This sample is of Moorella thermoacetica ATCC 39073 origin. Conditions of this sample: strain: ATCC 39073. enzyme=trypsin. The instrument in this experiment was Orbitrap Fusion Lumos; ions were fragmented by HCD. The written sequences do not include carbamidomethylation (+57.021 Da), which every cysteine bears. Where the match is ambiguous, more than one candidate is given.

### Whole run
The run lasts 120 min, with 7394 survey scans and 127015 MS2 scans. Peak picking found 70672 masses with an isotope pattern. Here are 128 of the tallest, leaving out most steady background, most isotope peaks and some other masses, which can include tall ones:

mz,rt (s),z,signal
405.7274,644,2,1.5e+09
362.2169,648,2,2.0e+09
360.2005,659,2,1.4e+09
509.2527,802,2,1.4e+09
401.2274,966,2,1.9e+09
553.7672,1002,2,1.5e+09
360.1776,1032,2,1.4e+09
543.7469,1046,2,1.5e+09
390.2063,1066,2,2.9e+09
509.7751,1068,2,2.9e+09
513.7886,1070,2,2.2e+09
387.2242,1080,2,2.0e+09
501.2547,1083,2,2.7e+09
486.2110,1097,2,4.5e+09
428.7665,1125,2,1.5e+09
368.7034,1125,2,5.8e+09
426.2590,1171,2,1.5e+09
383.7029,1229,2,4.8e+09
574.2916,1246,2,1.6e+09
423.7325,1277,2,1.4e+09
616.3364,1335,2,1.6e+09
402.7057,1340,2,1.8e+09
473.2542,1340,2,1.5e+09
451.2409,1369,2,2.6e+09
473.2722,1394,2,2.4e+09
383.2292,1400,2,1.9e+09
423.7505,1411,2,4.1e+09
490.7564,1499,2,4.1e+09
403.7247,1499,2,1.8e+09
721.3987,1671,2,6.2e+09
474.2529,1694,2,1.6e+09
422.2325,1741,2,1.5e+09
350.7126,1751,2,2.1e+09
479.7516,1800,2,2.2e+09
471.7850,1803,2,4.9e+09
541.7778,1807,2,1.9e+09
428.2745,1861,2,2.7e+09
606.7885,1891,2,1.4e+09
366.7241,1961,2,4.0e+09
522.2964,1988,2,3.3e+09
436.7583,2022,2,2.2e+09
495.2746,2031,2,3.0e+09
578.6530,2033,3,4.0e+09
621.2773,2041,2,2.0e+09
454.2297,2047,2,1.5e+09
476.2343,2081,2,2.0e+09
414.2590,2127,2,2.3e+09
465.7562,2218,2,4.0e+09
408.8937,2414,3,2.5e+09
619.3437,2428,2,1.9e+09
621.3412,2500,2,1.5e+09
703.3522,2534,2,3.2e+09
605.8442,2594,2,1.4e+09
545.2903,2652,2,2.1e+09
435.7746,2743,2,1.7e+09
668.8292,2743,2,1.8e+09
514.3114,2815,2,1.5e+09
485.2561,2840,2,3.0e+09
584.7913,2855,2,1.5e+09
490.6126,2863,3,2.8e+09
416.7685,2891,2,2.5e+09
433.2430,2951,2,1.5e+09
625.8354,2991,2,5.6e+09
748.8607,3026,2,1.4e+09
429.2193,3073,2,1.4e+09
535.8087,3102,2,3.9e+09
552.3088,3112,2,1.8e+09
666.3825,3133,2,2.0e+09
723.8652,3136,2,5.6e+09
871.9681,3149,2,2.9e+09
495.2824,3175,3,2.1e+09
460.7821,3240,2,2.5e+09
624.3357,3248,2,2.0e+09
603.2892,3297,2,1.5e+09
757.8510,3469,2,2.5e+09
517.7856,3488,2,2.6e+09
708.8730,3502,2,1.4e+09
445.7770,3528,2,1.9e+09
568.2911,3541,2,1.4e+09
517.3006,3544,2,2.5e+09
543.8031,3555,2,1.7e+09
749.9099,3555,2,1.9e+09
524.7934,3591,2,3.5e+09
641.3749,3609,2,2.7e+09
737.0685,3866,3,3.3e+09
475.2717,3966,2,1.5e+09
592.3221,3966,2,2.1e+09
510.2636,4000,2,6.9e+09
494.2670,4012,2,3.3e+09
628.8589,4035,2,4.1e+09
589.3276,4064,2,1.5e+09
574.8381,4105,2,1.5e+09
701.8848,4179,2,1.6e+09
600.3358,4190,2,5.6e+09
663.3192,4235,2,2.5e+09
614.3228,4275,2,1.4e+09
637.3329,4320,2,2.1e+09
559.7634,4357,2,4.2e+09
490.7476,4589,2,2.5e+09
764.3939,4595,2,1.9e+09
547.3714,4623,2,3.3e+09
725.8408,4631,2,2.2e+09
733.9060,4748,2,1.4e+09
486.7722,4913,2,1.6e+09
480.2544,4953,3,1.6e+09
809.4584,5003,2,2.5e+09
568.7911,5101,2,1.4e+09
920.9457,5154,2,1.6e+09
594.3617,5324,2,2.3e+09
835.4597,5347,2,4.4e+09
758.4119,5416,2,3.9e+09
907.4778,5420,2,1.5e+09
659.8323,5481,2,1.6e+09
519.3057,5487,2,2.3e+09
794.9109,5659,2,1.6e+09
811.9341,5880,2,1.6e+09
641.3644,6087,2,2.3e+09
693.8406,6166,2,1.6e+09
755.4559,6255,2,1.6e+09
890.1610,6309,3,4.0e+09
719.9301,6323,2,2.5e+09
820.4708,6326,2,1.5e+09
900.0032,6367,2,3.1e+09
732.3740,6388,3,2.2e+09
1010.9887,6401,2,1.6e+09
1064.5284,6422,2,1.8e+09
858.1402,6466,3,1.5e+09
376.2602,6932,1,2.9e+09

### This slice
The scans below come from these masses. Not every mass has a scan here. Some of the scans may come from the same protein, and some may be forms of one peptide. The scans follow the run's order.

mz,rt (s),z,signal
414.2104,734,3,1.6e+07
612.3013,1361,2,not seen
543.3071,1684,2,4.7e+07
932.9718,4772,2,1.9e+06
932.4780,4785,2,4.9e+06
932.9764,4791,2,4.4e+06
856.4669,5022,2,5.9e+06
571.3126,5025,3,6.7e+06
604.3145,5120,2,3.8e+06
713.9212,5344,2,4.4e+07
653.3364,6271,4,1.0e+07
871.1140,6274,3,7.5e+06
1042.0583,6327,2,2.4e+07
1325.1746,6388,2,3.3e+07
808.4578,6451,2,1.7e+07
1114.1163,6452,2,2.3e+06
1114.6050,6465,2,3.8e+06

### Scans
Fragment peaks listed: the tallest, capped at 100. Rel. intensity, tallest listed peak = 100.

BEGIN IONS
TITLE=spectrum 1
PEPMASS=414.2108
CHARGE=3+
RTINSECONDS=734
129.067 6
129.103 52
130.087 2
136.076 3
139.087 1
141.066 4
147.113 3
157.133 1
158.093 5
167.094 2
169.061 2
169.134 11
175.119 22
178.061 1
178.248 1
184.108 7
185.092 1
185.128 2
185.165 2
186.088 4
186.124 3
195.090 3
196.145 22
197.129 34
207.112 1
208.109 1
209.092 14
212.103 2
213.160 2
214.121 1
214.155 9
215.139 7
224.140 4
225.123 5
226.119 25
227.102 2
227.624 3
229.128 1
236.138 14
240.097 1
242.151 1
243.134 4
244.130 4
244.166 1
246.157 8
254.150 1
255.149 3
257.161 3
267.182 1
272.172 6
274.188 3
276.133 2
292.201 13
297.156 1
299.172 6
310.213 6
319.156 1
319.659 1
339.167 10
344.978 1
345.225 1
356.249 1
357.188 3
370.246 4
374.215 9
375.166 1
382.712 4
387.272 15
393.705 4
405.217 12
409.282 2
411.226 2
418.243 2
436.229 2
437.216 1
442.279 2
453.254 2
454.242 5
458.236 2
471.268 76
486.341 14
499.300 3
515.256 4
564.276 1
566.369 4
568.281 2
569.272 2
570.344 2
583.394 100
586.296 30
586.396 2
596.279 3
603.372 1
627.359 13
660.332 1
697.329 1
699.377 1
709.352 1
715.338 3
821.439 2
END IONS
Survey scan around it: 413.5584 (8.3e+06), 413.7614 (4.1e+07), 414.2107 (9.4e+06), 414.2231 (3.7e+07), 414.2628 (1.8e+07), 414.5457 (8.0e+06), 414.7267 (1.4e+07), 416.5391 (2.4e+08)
Proposed peptides:
1. ANAYGHGAGPVAR	high
Marked peaks: y1 (175.119), y2 (246.157), y3 (345.225), y4 (442.279), y5 (499.300), y7 (627.359), y8 2+ (382.712), y9 (821.439), y9 2+ (411.226), b2 (186.088), b2-NH3 (169.061), b3-NH3 (240.097), a2 (158.093), a3 (229.128), Y immonium (136.076)
Further peaks fit a co-eluting peptide: QIDPQAR [z=2] - b2 (242.151), y3 (374.215), y4 (471.268), y5 (586.296), y6 (699.377)

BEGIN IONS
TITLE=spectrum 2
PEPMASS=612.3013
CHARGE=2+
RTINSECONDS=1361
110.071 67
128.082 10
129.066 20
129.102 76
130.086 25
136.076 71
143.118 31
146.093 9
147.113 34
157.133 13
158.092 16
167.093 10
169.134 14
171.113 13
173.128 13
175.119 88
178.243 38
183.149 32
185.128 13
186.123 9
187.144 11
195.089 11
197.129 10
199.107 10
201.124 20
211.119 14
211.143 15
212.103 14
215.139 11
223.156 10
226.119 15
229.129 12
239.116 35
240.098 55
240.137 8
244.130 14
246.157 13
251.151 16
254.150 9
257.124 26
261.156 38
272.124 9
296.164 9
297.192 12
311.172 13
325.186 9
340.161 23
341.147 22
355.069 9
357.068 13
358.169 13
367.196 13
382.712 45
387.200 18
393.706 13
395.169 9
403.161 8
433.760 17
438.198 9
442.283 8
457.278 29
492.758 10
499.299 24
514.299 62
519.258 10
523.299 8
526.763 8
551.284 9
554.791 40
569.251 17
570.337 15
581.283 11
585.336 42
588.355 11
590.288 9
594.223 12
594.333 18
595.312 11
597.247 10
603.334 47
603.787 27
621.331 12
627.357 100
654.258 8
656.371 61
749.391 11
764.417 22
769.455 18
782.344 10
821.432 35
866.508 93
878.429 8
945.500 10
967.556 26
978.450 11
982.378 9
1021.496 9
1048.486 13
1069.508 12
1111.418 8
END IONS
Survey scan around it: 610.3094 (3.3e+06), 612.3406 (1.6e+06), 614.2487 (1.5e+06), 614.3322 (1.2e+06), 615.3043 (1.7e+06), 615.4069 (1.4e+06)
Compared with scan 1, the neutral mass is about 17.02 Da lighter. The peaks in common include scan 1's y1, y2, y4, y5, y7, y8 2+ and y9.
Proposed peptides:
1. AN(-17.03)AYGHGAGPVAR	moderate
Marked peaks: y1 (175.119), y2 (246.157), y4 (442.283), y5 (499.299), y6 (570.337), y7 (627.357), y8 (764.417), y8 2+ (382.712), y9 (821.432), y10 2+ (492.758), b3 (240.098), b4 (403.161), b6 (597.247), b7 (654.258), b11 (978.450), y1-NH3 (158.092), y2-NH3 (229.129), a3 (212.103), parent-NH3 2+ (603.787), internal AGP (226.119), internal GPV (254.150), internal AGPV (325.186), H immonium (110.071), Y immonium (136.076)

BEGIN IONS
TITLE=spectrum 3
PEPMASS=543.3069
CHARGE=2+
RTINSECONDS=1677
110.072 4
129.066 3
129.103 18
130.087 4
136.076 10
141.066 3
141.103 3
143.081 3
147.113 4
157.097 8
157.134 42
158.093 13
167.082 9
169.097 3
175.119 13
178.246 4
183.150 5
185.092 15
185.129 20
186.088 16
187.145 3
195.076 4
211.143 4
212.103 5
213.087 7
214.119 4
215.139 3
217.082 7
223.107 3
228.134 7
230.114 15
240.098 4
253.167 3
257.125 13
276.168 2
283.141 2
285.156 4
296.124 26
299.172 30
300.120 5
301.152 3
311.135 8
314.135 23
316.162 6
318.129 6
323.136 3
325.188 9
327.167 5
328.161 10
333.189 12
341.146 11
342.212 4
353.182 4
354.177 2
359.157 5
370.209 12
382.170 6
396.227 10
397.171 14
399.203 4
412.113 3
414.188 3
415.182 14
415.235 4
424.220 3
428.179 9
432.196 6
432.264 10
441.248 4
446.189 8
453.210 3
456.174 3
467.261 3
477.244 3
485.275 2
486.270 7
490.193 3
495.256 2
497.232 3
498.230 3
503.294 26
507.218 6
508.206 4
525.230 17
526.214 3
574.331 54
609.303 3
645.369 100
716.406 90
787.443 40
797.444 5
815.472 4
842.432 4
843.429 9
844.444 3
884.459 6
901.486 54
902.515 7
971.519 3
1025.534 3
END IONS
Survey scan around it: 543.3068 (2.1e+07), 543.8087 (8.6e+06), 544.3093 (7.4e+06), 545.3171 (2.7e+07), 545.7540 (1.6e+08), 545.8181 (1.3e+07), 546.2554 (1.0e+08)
Proposed peptides:
1. ALNAAAAAVGTR	very high
Marked peaks: y1 (175.119), y2 (276.168), y3 (333.189), y5 (503.294), y6 (574.331), y7 (645.369), y8 (716.406), y9 (787.443), y10 (901.486), b2 (185.129), b3 (299.172), b4 (370.209), b5 (441.248), y1-NH3 (158.093), y3-NH3 (316.162), y4-NH3 (415.235), y5-NH3 (486.270), y10-NH3 (884.459), b4-NH3 (353.182), b5-NH3 (424.220), b6-NH3 (495.256), a2 (157.134), a4 (342.212), internal VG-CO (129.103), internal AA (143.081), internal VG (157.097), internal NA (186.088), internal AAA (214.119), internal LN (228.134), internal NAA (257.125), internal AAAA (285.156), internal NAAA (328.161)

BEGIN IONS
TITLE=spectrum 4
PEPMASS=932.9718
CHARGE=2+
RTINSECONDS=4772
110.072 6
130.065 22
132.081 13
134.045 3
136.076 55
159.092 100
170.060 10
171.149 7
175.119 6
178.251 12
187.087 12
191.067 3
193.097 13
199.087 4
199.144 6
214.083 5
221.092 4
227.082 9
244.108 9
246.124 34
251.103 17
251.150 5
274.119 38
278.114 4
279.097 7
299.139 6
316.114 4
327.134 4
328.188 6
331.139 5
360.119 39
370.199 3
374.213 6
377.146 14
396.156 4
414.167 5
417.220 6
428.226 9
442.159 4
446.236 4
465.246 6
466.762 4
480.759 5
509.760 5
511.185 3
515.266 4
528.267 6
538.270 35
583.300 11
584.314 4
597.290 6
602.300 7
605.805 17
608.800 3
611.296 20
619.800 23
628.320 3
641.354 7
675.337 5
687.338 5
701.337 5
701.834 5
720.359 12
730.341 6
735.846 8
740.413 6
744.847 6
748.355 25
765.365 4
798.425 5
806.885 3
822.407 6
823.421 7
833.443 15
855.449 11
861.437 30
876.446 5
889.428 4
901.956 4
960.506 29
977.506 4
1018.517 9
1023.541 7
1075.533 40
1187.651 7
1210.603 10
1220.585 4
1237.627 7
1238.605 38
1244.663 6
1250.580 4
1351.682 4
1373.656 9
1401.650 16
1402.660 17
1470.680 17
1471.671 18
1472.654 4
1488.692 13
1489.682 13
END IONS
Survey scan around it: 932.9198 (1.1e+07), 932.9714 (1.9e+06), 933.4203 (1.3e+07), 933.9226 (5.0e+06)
Proposed peptides:
1. VVEADISQ(+0.98)TVFSVDQAR	low
Marked peaks: y1 (175.119), y3 (374.213), y6 (675.337), y7 (822.407), y11 (1238.605), y11 2+ (619.800), y12 (1351.682), b2 (199.144), b3 (328.188), y11-H2O (1220.585), y11-NH3 2+ (611.296), a2 (171.149)

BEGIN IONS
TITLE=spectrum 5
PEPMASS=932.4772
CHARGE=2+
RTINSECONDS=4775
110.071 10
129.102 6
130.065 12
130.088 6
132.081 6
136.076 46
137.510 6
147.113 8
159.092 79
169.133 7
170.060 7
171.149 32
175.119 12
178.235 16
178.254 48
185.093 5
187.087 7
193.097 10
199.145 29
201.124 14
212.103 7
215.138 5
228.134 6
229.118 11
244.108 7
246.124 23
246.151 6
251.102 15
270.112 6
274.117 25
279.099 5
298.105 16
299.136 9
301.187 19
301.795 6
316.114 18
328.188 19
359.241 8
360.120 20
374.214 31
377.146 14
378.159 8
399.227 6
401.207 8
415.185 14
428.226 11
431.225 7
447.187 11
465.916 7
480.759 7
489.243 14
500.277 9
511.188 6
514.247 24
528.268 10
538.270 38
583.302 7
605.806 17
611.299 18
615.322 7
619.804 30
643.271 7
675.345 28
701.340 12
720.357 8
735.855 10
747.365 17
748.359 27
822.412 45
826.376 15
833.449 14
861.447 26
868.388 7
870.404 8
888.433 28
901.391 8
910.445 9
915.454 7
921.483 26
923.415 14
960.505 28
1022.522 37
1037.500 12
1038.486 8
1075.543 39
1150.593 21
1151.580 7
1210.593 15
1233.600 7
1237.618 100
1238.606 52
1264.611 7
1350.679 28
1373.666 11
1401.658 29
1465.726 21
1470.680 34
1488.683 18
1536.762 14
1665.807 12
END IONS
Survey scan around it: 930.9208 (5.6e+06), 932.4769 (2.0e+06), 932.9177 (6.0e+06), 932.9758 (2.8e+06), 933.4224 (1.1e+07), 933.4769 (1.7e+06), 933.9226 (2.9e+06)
Proposed peptides:
1. VVEADISQTVFSVDQAR	very high
Marked peaks: y1 (175.119), y2 (246.151), y3 (374.214), y4 (489.243), y6 (675.345), y7 (822.412), y8 (921.483), y9 (1022.522), y10 (1150.593), y11 (1237.618), y12 (1350.679), y13 (1465.726), y14 (1536.762), y15 (1665.807), b2 (199.145), b3 (328.188), b4 (399.227), b5 (514.247), a2 (171.149), internal EAD-H2O (298.105), internal EAD (316.114), internal VEAD (415.185)

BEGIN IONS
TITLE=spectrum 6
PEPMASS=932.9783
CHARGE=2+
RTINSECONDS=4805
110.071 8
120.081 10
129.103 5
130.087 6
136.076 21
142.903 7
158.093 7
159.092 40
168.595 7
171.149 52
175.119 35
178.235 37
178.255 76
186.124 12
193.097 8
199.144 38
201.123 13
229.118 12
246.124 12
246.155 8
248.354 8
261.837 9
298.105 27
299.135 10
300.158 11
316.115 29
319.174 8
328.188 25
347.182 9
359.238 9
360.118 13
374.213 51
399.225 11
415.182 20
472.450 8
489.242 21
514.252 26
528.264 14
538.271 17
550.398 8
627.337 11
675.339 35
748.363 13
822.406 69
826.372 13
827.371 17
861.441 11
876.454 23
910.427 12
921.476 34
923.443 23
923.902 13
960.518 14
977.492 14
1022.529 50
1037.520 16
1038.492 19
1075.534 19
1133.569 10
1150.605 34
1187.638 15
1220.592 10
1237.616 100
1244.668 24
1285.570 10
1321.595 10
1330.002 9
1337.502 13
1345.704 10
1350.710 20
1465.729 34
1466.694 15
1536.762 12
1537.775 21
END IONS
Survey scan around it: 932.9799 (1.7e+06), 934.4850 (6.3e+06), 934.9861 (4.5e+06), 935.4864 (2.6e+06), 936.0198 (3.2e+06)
Proposed peptides:
1. VVEADISQTVFSVDQAR isolated at M+1	very high
Marked peaks: y1 (175.119), y2 (246.155), y3 (374.213), y4 (489.242), y6 (675.339), y7 (822.406), y8 (921.476), y9 (1022.529), y10 (1150.605), y11 (1237.616), y12 (1350.710), y13 (1465.729), y14 (1536.762), b2 (199.144), b3 (328.188), b4 (399.225), b5 (514.252), b6 (627.337), y1-NH3 (158.093), y10-NH3 (1133.569), y11-NH3 (1220.592), a2 (171.149), internal IS (201.123), internal VE (229.118), internal EAD-H2O (298.105), internal VEA (300.158), internal EAD (316.115), internal VEAD (415.182), F immonium (120.081), y14 iso1 (1537.775)

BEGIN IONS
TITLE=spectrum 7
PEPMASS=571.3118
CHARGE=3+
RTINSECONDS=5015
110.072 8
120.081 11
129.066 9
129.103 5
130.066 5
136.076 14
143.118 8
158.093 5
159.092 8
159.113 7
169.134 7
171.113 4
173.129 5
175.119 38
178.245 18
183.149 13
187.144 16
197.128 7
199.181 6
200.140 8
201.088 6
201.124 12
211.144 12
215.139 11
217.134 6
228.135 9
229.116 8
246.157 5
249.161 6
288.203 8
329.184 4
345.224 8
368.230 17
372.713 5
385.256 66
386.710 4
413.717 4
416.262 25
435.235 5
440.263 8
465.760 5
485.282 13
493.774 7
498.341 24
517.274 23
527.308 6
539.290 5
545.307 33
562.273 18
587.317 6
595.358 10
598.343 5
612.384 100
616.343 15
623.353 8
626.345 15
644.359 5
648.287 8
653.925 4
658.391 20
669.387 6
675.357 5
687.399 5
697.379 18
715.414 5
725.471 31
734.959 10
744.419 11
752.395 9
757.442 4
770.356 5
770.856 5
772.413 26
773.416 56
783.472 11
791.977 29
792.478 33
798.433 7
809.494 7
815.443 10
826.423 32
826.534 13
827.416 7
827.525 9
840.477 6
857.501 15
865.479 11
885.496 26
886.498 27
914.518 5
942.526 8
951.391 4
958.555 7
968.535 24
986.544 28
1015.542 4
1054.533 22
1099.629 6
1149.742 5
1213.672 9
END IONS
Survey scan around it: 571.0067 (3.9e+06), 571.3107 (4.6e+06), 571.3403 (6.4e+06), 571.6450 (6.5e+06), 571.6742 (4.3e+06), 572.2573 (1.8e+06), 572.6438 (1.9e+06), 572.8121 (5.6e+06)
Proposed peptides:
1. SRPVWAEIDLEAVAR	very high
Marked peaks: y1 (175.119), y2 (246.157), y3 (345.224), y4 (416.262), y5 (545.307), y6 (658.391), y7 (773.416), y8 (886.498), y9 (1015.542), b4 (440.263), b5 (626.345), b6 (697.379), b7 (826.423), b7 2+ (413.717), b9 (1054.533), y1-NH3 (158.093), a5 (598.343), a6 (669.387), a7 (798.433), W immonium (159.092)
Further peaks fit a co-eluting peptide: GANYRPLLTLNLPIR [z=3] - b2 (129.066), y2 (288.203), y3 (385.256), y4 (498.341), b5 (562.273), y5 (612.384), y6 (725.471), b7 (772.413), b8 (885.496), b9 (986.544), b10 (1099.629), y10 (1149.742), b11 (1213.672)

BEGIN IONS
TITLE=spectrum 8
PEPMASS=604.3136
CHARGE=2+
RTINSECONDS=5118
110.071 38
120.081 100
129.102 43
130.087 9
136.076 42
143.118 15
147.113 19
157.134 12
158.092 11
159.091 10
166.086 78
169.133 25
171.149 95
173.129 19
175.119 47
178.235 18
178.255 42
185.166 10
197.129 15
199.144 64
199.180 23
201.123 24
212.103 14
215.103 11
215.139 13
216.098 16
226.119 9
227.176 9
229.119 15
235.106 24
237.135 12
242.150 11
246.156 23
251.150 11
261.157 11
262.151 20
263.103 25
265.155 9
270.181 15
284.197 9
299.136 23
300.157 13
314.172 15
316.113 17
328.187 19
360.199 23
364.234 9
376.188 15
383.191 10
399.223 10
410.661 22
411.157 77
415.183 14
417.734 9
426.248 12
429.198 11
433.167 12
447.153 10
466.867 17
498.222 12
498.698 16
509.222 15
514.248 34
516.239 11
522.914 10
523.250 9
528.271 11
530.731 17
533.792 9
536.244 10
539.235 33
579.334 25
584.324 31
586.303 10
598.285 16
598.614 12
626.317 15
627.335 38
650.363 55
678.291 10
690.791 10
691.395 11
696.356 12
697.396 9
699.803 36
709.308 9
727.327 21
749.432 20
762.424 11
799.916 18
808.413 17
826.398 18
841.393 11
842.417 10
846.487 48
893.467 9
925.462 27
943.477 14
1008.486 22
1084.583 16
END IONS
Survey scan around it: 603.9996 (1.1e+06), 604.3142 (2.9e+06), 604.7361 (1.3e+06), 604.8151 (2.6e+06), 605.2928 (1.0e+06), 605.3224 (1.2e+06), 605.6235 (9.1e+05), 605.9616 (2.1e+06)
Relative to scan 5, the neutral mass is about 656.33 Da lighter. Recurring here: that scan's b2, b3, b4 and b5. Shifted by that mass: that scan's y7 to 166.086 (y1 here), y8 to 265.155 (y2 here).
Proposed peptides:
1. VVEADISQTVF	very high
Marked peaks: y1 (166.086), y2 (265.155), b2 (199.144), b3 (328.187), b4 (399.223), b5 (514.248), b6 (627.335), b9 (943.477), b7-H2O (696.356), b9-H2O (925.462), a2 (171.149), internal VEA (300.157), internal EAD (316.113), internal VEAD (415.183), internal EADI (429.198), F immonium (120.081)

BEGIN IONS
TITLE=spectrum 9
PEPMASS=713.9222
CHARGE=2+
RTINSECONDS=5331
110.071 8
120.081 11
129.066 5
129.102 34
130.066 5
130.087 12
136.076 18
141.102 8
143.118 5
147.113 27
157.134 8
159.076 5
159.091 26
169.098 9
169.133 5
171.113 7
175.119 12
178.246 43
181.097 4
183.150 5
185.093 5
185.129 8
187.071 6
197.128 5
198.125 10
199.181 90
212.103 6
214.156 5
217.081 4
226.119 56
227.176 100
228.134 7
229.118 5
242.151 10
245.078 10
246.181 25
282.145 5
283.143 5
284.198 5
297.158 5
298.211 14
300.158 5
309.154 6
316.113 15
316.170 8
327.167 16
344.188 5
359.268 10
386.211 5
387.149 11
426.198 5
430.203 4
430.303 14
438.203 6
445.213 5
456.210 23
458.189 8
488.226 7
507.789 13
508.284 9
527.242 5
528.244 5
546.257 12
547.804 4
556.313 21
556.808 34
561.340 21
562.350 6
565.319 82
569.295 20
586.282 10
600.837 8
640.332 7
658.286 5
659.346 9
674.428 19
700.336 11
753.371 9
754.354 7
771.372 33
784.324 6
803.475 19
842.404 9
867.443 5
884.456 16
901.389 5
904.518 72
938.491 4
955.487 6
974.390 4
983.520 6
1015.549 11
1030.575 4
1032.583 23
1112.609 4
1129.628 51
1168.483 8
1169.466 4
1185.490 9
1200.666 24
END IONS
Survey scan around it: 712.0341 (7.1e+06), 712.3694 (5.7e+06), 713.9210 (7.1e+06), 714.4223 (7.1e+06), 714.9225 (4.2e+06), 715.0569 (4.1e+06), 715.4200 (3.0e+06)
Proposed peptides:
1. ILAPQTEIMAIVK	very high
Marked peaks: y1 (147.113), y2 (246.181), y3 (359.268), y4 (430.303), y5 (561.340), y6 (674.428), y7 (803.475), y8 (904.518), y9 (1032.583), y10 (1129.628), y10 2+ (565.319), y11 (1200.666), y11 2+ (600.837), b2 (227.176), b3 (298.211), y1-H2O (129.102), y1-NH3 (130.087), y9-NH3 (1015.549), y9-H2O 2+ (507.789), y9-NH3 2+ (508.284), y10-NH3 (1112.609), y10-H2O 2+ (556.313), y10-NH3 2+ (556.808), a2 (199.181), internal AP-CO (141.102), internal LA-CO (157.134), internal AP (169.098), internal LA (185.129), internal PQ-CO (198.125), internal PQ (226.119), internal AIV (284.198), internal APQ (297.158), internal PQT-H2O (309.154), internal IMA (316.170), internal PQT (327.167), internal EIMA (445.213), internal PQTE (456.210), internal PQTEI (569.295), internal PQTEIM (700.336)

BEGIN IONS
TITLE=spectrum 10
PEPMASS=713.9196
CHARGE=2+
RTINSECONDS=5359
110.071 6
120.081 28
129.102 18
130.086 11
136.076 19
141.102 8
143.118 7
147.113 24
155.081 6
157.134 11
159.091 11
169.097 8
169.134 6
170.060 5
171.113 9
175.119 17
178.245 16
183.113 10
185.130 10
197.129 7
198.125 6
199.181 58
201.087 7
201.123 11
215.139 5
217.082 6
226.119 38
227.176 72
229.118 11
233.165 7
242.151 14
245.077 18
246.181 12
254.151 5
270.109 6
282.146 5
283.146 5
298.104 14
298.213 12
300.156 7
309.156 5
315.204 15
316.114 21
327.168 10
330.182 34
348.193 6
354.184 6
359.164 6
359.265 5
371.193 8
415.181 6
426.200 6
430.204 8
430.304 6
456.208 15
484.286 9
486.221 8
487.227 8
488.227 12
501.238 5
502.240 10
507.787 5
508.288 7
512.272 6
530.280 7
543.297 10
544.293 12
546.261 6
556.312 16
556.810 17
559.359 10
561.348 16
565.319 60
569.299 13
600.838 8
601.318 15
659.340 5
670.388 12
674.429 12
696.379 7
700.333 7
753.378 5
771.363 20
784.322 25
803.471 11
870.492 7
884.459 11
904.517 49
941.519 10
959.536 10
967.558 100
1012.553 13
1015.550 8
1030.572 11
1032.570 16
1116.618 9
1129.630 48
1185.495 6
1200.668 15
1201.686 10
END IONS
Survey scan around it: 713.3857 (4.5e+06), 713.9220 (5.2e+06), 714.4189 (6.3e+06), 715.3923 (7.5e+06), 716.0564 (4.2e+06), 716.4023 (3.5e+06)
Same precursor as scan 9 and at about the same time. The peaks in common include that scan's y6, y7, y8, y9, y10, y10 2+, y11 and y11 2+.
Proposed peptides:
1. ILAPQTEIMAIVK	very high
Marked peaks: y1 (147.113), y2 (246.181), y3 (359.265), y4 (430.304), y5 (561.348), y6 (674.429), y7 (803.471), y8 (904.517), y9 (1032.570), y10 (1129.630), y10 2+ (565.319), y11 (1200.668), y11 2+ (600.838), b2 (227.176), b3 (298.213), y1-H2O (129.102), y1-NH3 (130.086), y9-NH3 (1015.550), y9-H2O 2+ (507.787), y10-H2O 2+ (556.312), y10-NH3 2+ (556.810), a2 (199.181), internal PQT-H2O (309.156), internal PQT (327.168), internal PQTE (456.208), internal PQTEIM (700.333)

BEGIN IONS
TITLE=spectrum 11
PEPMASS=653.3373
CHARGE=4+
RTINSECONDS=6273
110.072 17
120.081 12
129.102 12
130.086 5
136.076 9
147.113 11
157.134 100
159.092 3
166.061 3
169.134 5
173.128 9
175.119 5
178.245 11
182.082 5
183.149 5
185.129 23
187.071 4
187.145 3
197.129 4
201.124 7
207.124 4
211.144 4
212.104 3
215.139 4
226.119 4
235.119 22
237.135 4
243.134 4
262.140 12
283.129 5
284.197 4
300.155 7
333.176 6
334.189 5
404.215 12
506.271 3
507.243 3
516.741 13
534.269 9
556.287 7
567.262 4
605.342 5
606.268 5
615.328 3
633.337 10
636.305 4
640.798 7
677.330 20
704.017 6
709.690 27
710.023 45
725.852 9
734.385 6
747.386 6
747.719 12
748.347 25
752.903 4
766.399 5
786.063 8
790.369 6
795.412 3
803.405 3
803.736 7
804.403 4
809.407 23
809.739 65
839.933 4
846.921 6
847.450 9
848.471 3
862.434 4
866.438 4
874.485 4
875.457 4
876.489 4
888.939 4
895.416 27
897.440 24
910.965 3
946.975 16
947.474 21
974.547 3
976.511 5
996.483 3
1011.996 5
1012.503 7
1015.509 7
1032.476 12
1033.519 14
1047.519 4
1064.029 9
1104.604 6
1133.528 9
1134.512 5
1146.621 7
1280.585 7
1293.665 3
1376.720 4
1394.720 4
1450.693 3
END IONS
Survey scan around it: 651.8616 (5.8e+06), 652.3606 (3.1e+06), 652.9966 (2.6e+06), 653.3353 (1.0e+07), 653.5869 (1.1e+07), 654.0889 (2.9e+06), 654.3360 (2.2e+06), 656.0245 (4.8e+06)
Proposed peptides:
1. AIADLPHVTLEGIFTHFAASDAADK	very high
Marked peaks: y1 (147.113), y2 (262.140), y3 (333.176), y4 (404.215), y6 (606.268), y8 (748.347), y9 (895.416), y10 (1032.476), y10 2+ (516.741), y11 (1133.528), y11 2+ (567.262), y12 (1280.585), y12 2+ (640.798), y14 (1450.693), y14 2+ (725.852), y15 2+ (790.369), y16 2+ (846.921), y17 2+ (897.440), y18 2+ (946.975), y19 2+ (1015.509), y19 3+ (677.330), y20 2+ (1064.029), y20 3+ (709.690), y21 3+ (747.386), y23 3+ (809.407), b2 (185.129), y1-H2O (129.102), y1-NH3 (130.086), a2 (157.134), internal VT-CO (173.128), internal LP-CO (183.149), internal AD (187.071), internal TL-CO (187.145), internal TL-H2O (197.129), internal VT (201.124), internal PH-CO (207.124), internal LP (211.144), internal TL (215.139), internal PH (235.119), internal HV (237.135), internal LE (243.134), internal IAD (300.155), internal PHV (334.189), H immonium (110.072), F immonium (120.081), y20 3+ iso1 (710.023), y21 3+ iso1 (747.719), y23 3+ iso1 (809.739), y18 2+ iso1 (947.474)

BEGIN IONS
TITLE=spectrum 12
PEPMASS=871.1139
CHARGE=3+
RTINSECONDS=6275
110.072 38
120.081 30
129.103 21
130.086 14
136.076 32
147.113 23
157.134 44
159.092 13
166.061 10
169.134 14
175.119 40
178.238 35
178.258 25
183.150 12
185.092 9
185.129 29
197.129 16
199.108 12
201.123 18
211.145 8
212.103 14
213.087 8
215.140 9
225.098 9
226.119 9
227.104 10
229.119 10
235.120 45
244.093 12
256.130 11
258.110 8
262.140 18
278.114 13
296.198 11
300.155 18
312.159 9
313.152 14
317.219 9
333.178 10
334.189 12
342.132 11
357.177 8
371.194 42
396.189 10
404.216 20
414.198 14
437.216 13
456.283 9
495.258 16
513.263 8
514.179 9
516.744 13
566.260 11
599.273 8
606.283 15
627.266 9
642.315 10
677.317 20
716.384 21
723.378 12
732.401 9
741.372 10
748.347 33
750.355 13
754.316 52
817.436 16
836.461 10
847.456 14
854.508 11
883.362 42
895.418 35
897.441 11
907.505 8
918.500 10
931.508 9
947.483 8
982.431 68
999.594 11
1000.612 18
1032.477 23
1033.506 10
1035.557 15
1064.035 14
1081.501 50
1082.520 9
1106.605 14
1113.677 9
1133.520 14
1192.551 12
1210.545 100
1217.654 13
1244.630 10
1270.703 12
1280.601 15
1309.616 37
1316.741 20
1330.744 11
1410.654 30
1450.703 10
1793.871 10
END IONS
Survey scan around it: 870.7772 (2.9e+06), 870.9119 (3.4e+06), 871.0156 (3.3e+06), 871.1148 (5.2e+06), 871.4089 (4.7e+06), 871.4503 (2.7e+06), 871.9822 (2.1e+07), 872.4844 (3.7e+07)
Proposed peptides:
1. AIADLPHVTLEGIFTHFAASDAADK isolated at M+1	very high
Marked peaks: y1 (147.113), y2 (262.140), y3 (333.178), y4 (404.216), y6 (606.283), y7 (677.317), y8 (748.347), y9 (895.418), y10 (1032.477), y10 2+ (516.744), y11 (1133.520), y12 (1280.601), y14 (1450.703), y17 (1793.871), y17 2+ (897.441), y20 2+ (1064.035), b2 (185.129), b4 (371.194), b9 (918.500), b12 (1217.654), b13 (1330.744), y1-H2O (129.103), y1-NH3 (130.086), a2 (157.134), internal DAA (258.110), internal IAD (300.155), internal PHV (334.189), H immonium (110.072), F immonium (120.081)

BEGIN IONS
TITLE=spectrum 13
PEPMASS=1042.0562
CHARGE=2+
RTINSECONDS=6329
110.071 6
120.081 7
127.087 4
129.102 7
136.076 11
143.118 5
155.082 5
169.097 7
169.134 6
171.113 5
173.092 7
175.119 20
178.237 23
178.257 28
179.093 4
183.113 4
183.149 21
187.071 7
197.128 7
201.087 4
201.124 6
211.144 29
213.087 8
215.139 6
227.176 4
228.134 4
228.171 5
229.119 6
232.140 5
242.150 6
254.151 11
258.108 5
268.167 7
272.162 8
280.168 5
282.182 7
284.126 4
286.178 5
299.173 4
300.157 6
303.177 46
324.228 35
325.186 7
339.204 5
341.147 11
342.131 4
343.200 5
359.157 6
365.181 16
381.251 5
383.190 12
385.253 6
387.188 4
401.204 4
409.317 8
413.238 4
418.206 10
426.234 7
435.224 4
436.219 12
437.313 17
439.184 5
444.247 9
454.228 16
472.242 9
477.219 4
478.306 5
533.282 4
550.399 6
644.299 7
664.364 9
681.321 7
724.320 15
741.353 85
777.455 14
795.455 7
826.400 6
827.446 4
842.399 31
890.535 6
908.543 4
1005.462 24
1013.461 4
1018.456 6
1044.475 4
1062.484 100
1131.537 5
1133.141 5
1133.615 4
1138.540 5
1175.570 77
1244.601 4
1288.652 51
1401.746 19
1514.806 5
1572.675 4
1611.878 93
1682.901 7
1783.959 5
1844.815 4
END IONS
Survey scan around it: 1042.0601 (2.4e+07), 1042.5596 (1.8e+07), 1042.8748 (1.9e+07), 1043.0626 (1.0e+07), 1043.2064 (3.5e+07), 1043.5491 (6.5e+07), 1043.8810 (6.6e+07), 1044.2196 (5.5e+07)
Proposed peptides:
1. EGITAPLLILGYTPPEDAGR	very high
Marked peaks: y1 (175.119), y2 (232.140), y3 (303.177), y4 (418.206), y6 (644.299), y7 (741.353), y8 (842.399), y9 (1005.462), y10 (1062.484), y11 (1175.570), y12 (1288.652), y13 (1401.746), y15 (1611.878), y16 (1682.901), y17 (1783.959), b2 (187.071), b3 (300.157), b4 (401.204), b5 (472.242), b8 (795.455), b9 (908.543), y7-NH3 (724.320), y10-H2O (1044.475), b4-H2O (383.190), b5-H2O (454.228), b7-H2O (664.364), b8-H2O (777.455), b9-H2O (890.535), a3 (272.162), a5 (444.247), internal GI-CO (143.118), internal TA-H2O (155.082), internal AP (169.097), internal GI (171.113), internal TA (173.092), internal PL-CO (183.149), internal IT-H2O (197.128), internal PL (211.144), internal IT (215.139), internal LL (227.176), internal ITA-H2O (268.167), internal APL (282.182), internal ITA (286.178), internal PLL (324.228), internal PED (342.131), internal GITA (343.200), internal LGYT (435.224), internal PLLI (437.313), internal PPED (439.184), internal PLLIL (550.399), Y immonium (136.076)

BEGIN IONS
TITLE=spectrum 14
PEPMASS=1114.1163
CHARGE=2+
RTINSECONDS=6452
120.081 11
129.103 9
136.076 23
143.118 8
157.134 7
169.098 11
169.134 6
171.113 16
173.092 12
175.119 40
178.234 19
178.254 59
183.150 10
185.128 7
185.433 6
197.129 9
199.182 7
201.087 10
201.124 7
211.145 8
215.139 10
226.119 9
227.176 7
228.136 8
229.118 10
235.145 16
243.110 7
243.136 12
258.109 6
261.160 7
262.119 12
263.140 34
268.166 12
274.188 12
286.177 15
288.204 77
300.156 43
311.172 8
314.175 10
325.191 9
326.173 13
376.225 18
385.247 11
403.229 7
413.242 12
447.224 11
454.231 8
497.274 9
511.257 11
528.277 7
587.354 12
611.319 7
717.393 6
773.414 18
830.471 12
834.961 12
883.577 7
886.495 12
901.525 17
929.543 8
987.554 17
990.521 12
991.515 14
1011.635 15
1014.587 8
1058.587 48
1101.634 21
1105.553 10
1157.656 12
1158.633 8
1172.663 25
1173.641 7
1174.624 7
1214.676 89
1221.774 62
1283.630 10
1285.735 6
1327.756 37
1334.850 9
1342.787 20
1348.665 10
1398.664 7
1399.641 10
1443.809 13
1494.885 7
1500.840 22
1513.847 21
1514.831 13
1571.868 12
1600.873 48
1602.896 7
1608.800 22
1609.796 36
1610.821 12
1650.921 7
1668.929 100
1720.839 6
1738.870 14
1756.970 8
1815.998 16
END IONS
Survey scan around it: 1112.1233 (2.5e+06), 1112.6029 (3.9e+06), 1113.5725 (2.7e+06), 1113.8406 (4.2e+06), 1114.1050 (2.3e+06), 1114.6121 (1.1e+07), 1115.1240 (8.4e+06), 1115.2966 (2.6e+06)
Proposed peptides:
1. TALANGVSWLGVATLGEALDLR	high
Marked peaks: y1 (175.119), y2 (288.204), y3 (403.229), y5 (587.354), y7 (773.414), y8 (886.495), y9 (987.554), y10 (1058.587), y11 (1157.656), y12 (1214.676), y13 (1327.756), y14 (1513.847), y15 (1600.873), y17 (1756.970), b2 (173.092), b3 (286.177), b6 (528.277), b3-H2O (268.166), b5-NH3 (454.231), b6-NH3 (511.257), internal GVA (228.136), internal ANG (243.110), internal GEA (258.109), internal LGE (300.156), internal VATL (385.247), internal ALDL (413.242)

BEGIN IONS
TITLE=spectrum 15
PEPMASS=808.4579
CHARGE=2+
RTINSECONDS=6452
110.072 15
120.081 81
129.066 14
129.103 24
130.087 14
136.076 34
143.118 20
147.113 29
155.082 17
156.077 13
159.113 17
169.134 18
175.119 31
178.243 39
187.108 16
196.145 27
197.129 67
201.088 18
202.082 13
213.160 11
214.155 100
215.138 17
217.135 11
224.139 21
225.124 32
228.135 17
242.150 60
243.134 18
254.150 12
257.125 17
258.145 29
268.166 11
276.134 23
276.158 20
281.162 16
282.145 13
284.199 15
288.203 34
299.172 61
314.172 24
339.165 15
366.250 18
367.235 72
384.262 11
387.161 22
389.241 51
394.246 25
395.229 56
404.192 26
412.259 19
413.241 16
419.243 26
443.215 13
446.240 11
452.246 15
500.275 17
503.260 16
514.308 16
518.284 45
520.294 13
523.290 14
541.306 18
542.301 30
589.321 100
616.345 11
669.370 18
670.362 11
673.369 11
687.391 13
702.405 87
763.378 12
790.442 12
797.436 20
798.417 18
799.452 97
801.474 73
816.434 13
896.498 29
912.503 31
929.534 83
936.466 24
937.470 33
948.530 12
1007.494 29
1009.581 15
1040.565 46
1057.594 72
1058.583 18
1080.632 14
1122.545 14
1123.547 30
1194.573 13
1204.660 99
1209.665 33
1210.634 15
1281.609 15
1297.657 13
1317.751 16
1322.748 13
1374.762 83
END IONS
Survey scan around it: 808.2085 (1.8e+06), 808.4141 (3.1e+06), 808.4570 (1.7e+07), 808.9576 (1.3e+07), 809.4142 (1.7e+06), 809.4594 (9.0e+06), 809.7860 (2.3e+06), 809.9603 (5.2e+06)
Proposed peptides:
1. QLGLFQQVIAELEK	very high
Marked peaks: y1 (147.113), y2 (276.158), y3 (389.241), y4 (518.284), y5 (589.321), y6 (702.405), y7 (801.474), y8 (929.534), y9 (1057.594), y10 (1204.660), y11 (1317.751), y12 (1374.762), b2 (242.150), b3 (299.172), b4 (412.259), b6 (687.391), y1-H2O (129.103), y1-NH3 (130.087), y2-H2O (258.145), y4-H2O (500.275), y8-NH3 (912.503), y9-NH3 (1040.565), y9-H2O 2+ (520.294), b2-H2O (224.139), b2-NH3 (225.124), b3-H2O (281.162), b3-NH3 (282.145), b4-H2O (394.246), b4-NH3 (395.229), b5-NH3 (542.301), b6-H2O (669.370), b6-NH3 (670.362), b7-H2O (797.436), b7-NH3 (798.417), b8-H2O (896.498), b9-H2O (1009.581), b10-H2O (1080.632), b11-H2O (1209.665), b12-H2O (1322.748), a2 (214.155), a4 (384.262), parent-H2O 2+ (799.452), internal AE (201.088), internal VI (213.160), internal EL-CO (215.138), internal QV (228.135), internal EL (243.134), internal QQ (257.125), internal FQ (276.134), internal LGL (284.199), internal IAE (314.172), internal FQQ (404.192), internal VIAE (413.241), internal AELE (443.215), internal GLFQ (446.240), internal FQQV (503.260), F immonium (120.081)

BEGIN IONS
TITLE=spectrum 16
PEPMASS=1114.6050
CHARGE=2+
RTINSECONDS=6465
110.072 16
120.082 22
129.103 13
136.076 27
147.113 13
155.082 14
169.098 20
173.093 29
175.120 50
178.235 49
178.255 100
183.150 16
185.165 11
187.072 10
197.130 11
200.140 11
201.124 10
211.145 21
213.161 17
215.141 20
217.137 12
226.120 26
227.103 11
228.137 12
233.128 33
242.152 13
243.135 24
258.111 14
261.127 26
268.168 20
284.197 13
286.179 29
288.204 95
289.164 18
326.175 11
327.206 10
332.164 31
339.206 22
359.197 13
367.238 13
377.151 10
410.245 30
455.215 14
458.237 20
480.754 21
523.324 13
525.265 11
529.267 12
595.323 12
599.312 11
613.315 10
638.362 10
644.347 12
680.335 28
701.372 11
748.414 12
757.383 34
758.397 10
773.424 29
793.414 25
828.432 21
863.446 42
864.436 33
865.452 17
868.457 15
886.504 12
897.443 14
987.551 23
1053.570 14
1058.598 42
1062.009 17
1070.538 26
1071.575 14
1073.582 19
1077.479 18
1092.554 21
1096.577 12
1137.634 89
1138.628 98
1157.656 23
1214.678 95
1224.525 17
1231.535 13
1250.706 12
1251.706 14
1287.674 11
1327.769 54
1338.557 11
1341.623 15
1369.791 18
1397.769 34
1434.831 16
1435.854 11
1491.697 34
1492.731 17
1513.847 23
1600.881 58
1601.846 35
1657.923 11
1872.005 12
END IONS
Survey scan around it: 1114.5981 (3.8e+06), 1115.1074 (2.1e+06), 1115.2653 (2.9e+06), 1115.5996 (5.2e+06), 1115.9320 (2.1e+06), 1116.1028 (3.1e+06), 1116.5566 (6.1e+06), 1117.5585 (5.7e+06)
Relative to scan 14, this peptide measures about 0.98 Da heavier. Recurring here: that scan's y8, y9, y10, y11, y12, y13, y14 and y15. Shifted by that mass: that scan's b6 to 529.267.
Proposed peptides:
1. TALAN(+0.98)GVSWLGVATLGEALDLR	high
Marked peaks: y1 (175.120), y2 (288.204), y7 (773.424), y8 (886.504), y9 (987.551), y10 (1058.598), y11 (1157.656), y12 (1214.678), y13 (1327.769), y14 (1513.847), y15 (1600.881), y18 (1872.005), b2 (173.093), b3 (286.179), b6 (529.267), y14-H2O 2+ (748.414), b2-H2O (155.082), b3-H2O (268.168), b4-H2O (339.206), b5-NH3 (455.215), internal GVA (228.137), internal GEA (258.111)

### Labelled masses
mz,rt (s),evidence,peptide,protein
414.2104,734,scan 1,ANAYGHGAGPVAR,Alanine racemase (Q2RGI3)
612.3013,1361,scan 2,AN(-17.03)AYGHGAGPVAR (uncertain),"Alanine racemase (Q2RGI3), if the peptide is right"
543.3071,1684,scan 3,ALNAAAAAVGTR,Alanine racemase (Q2RGI3)
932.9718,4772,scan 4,VVEADISQ(+0.98)TVFSVDQAR (only a guess),"Alanine racemase (Q2RGI3), if the peptide is right"
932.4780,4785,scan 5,VVEADISQTVFSVDQAR,Alanine racemase (Q2RGI3)
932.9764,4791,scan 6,VVEADISQTVFSVDQAR isolated at M+1,Alanine racemase (Q2RGI3)
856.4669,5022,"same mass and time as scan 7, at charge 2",SRPVWAEIDLEAVAR,Alanine racemase (Q2RGI3)
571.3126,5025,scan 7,SRPVWAEIDLEAVAR,Alanine racemase (Q2RGI3)
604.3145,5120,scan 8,VVEADISQTVF,Alanine racemase (Q2RGI3)
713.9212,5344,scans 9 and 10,ILAPQTEIMAIVK,Alanine racemase (Q2RGI3)
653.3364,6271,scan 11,AIADLPHVTLEGIFTHFAASDAADK,Alanine racemase (Q2RGI3)
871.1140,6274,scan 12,AIADLPHVTLEGIFTHFAASDAADK isolated at M+1,Alanine racemase (Q2RGI3)
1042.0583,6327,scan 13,EGITAPLLILGYTPPEDAGR,Alanine racemase (Q2RGI3)
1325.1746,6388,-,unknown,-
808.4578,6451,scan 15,QLGLFQQVIAELEK,Alanine racemase (Q2RGI3)
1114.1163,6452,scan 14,TALANGVSWLGVATLGEALDLR,Alanine racemase (Q2RGI3)
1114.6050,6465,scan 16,TALAN(+0.98)GVSWLGVATLGEALDLR,Alanine racemase (Q2RGI3)

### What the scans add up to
- Scans 1, 3, 5, 6, 7, 8, 9, 10, 11, 12, 13, 14, 15 and 16: 10 peptides of Alanine racemase (Moth_2167, Q2RGI3). These scans cover residues 2-16, 24-71, 73-121, 148-172 and 178-191 of its 373 residues. Scans 2 and 4 may belong here too.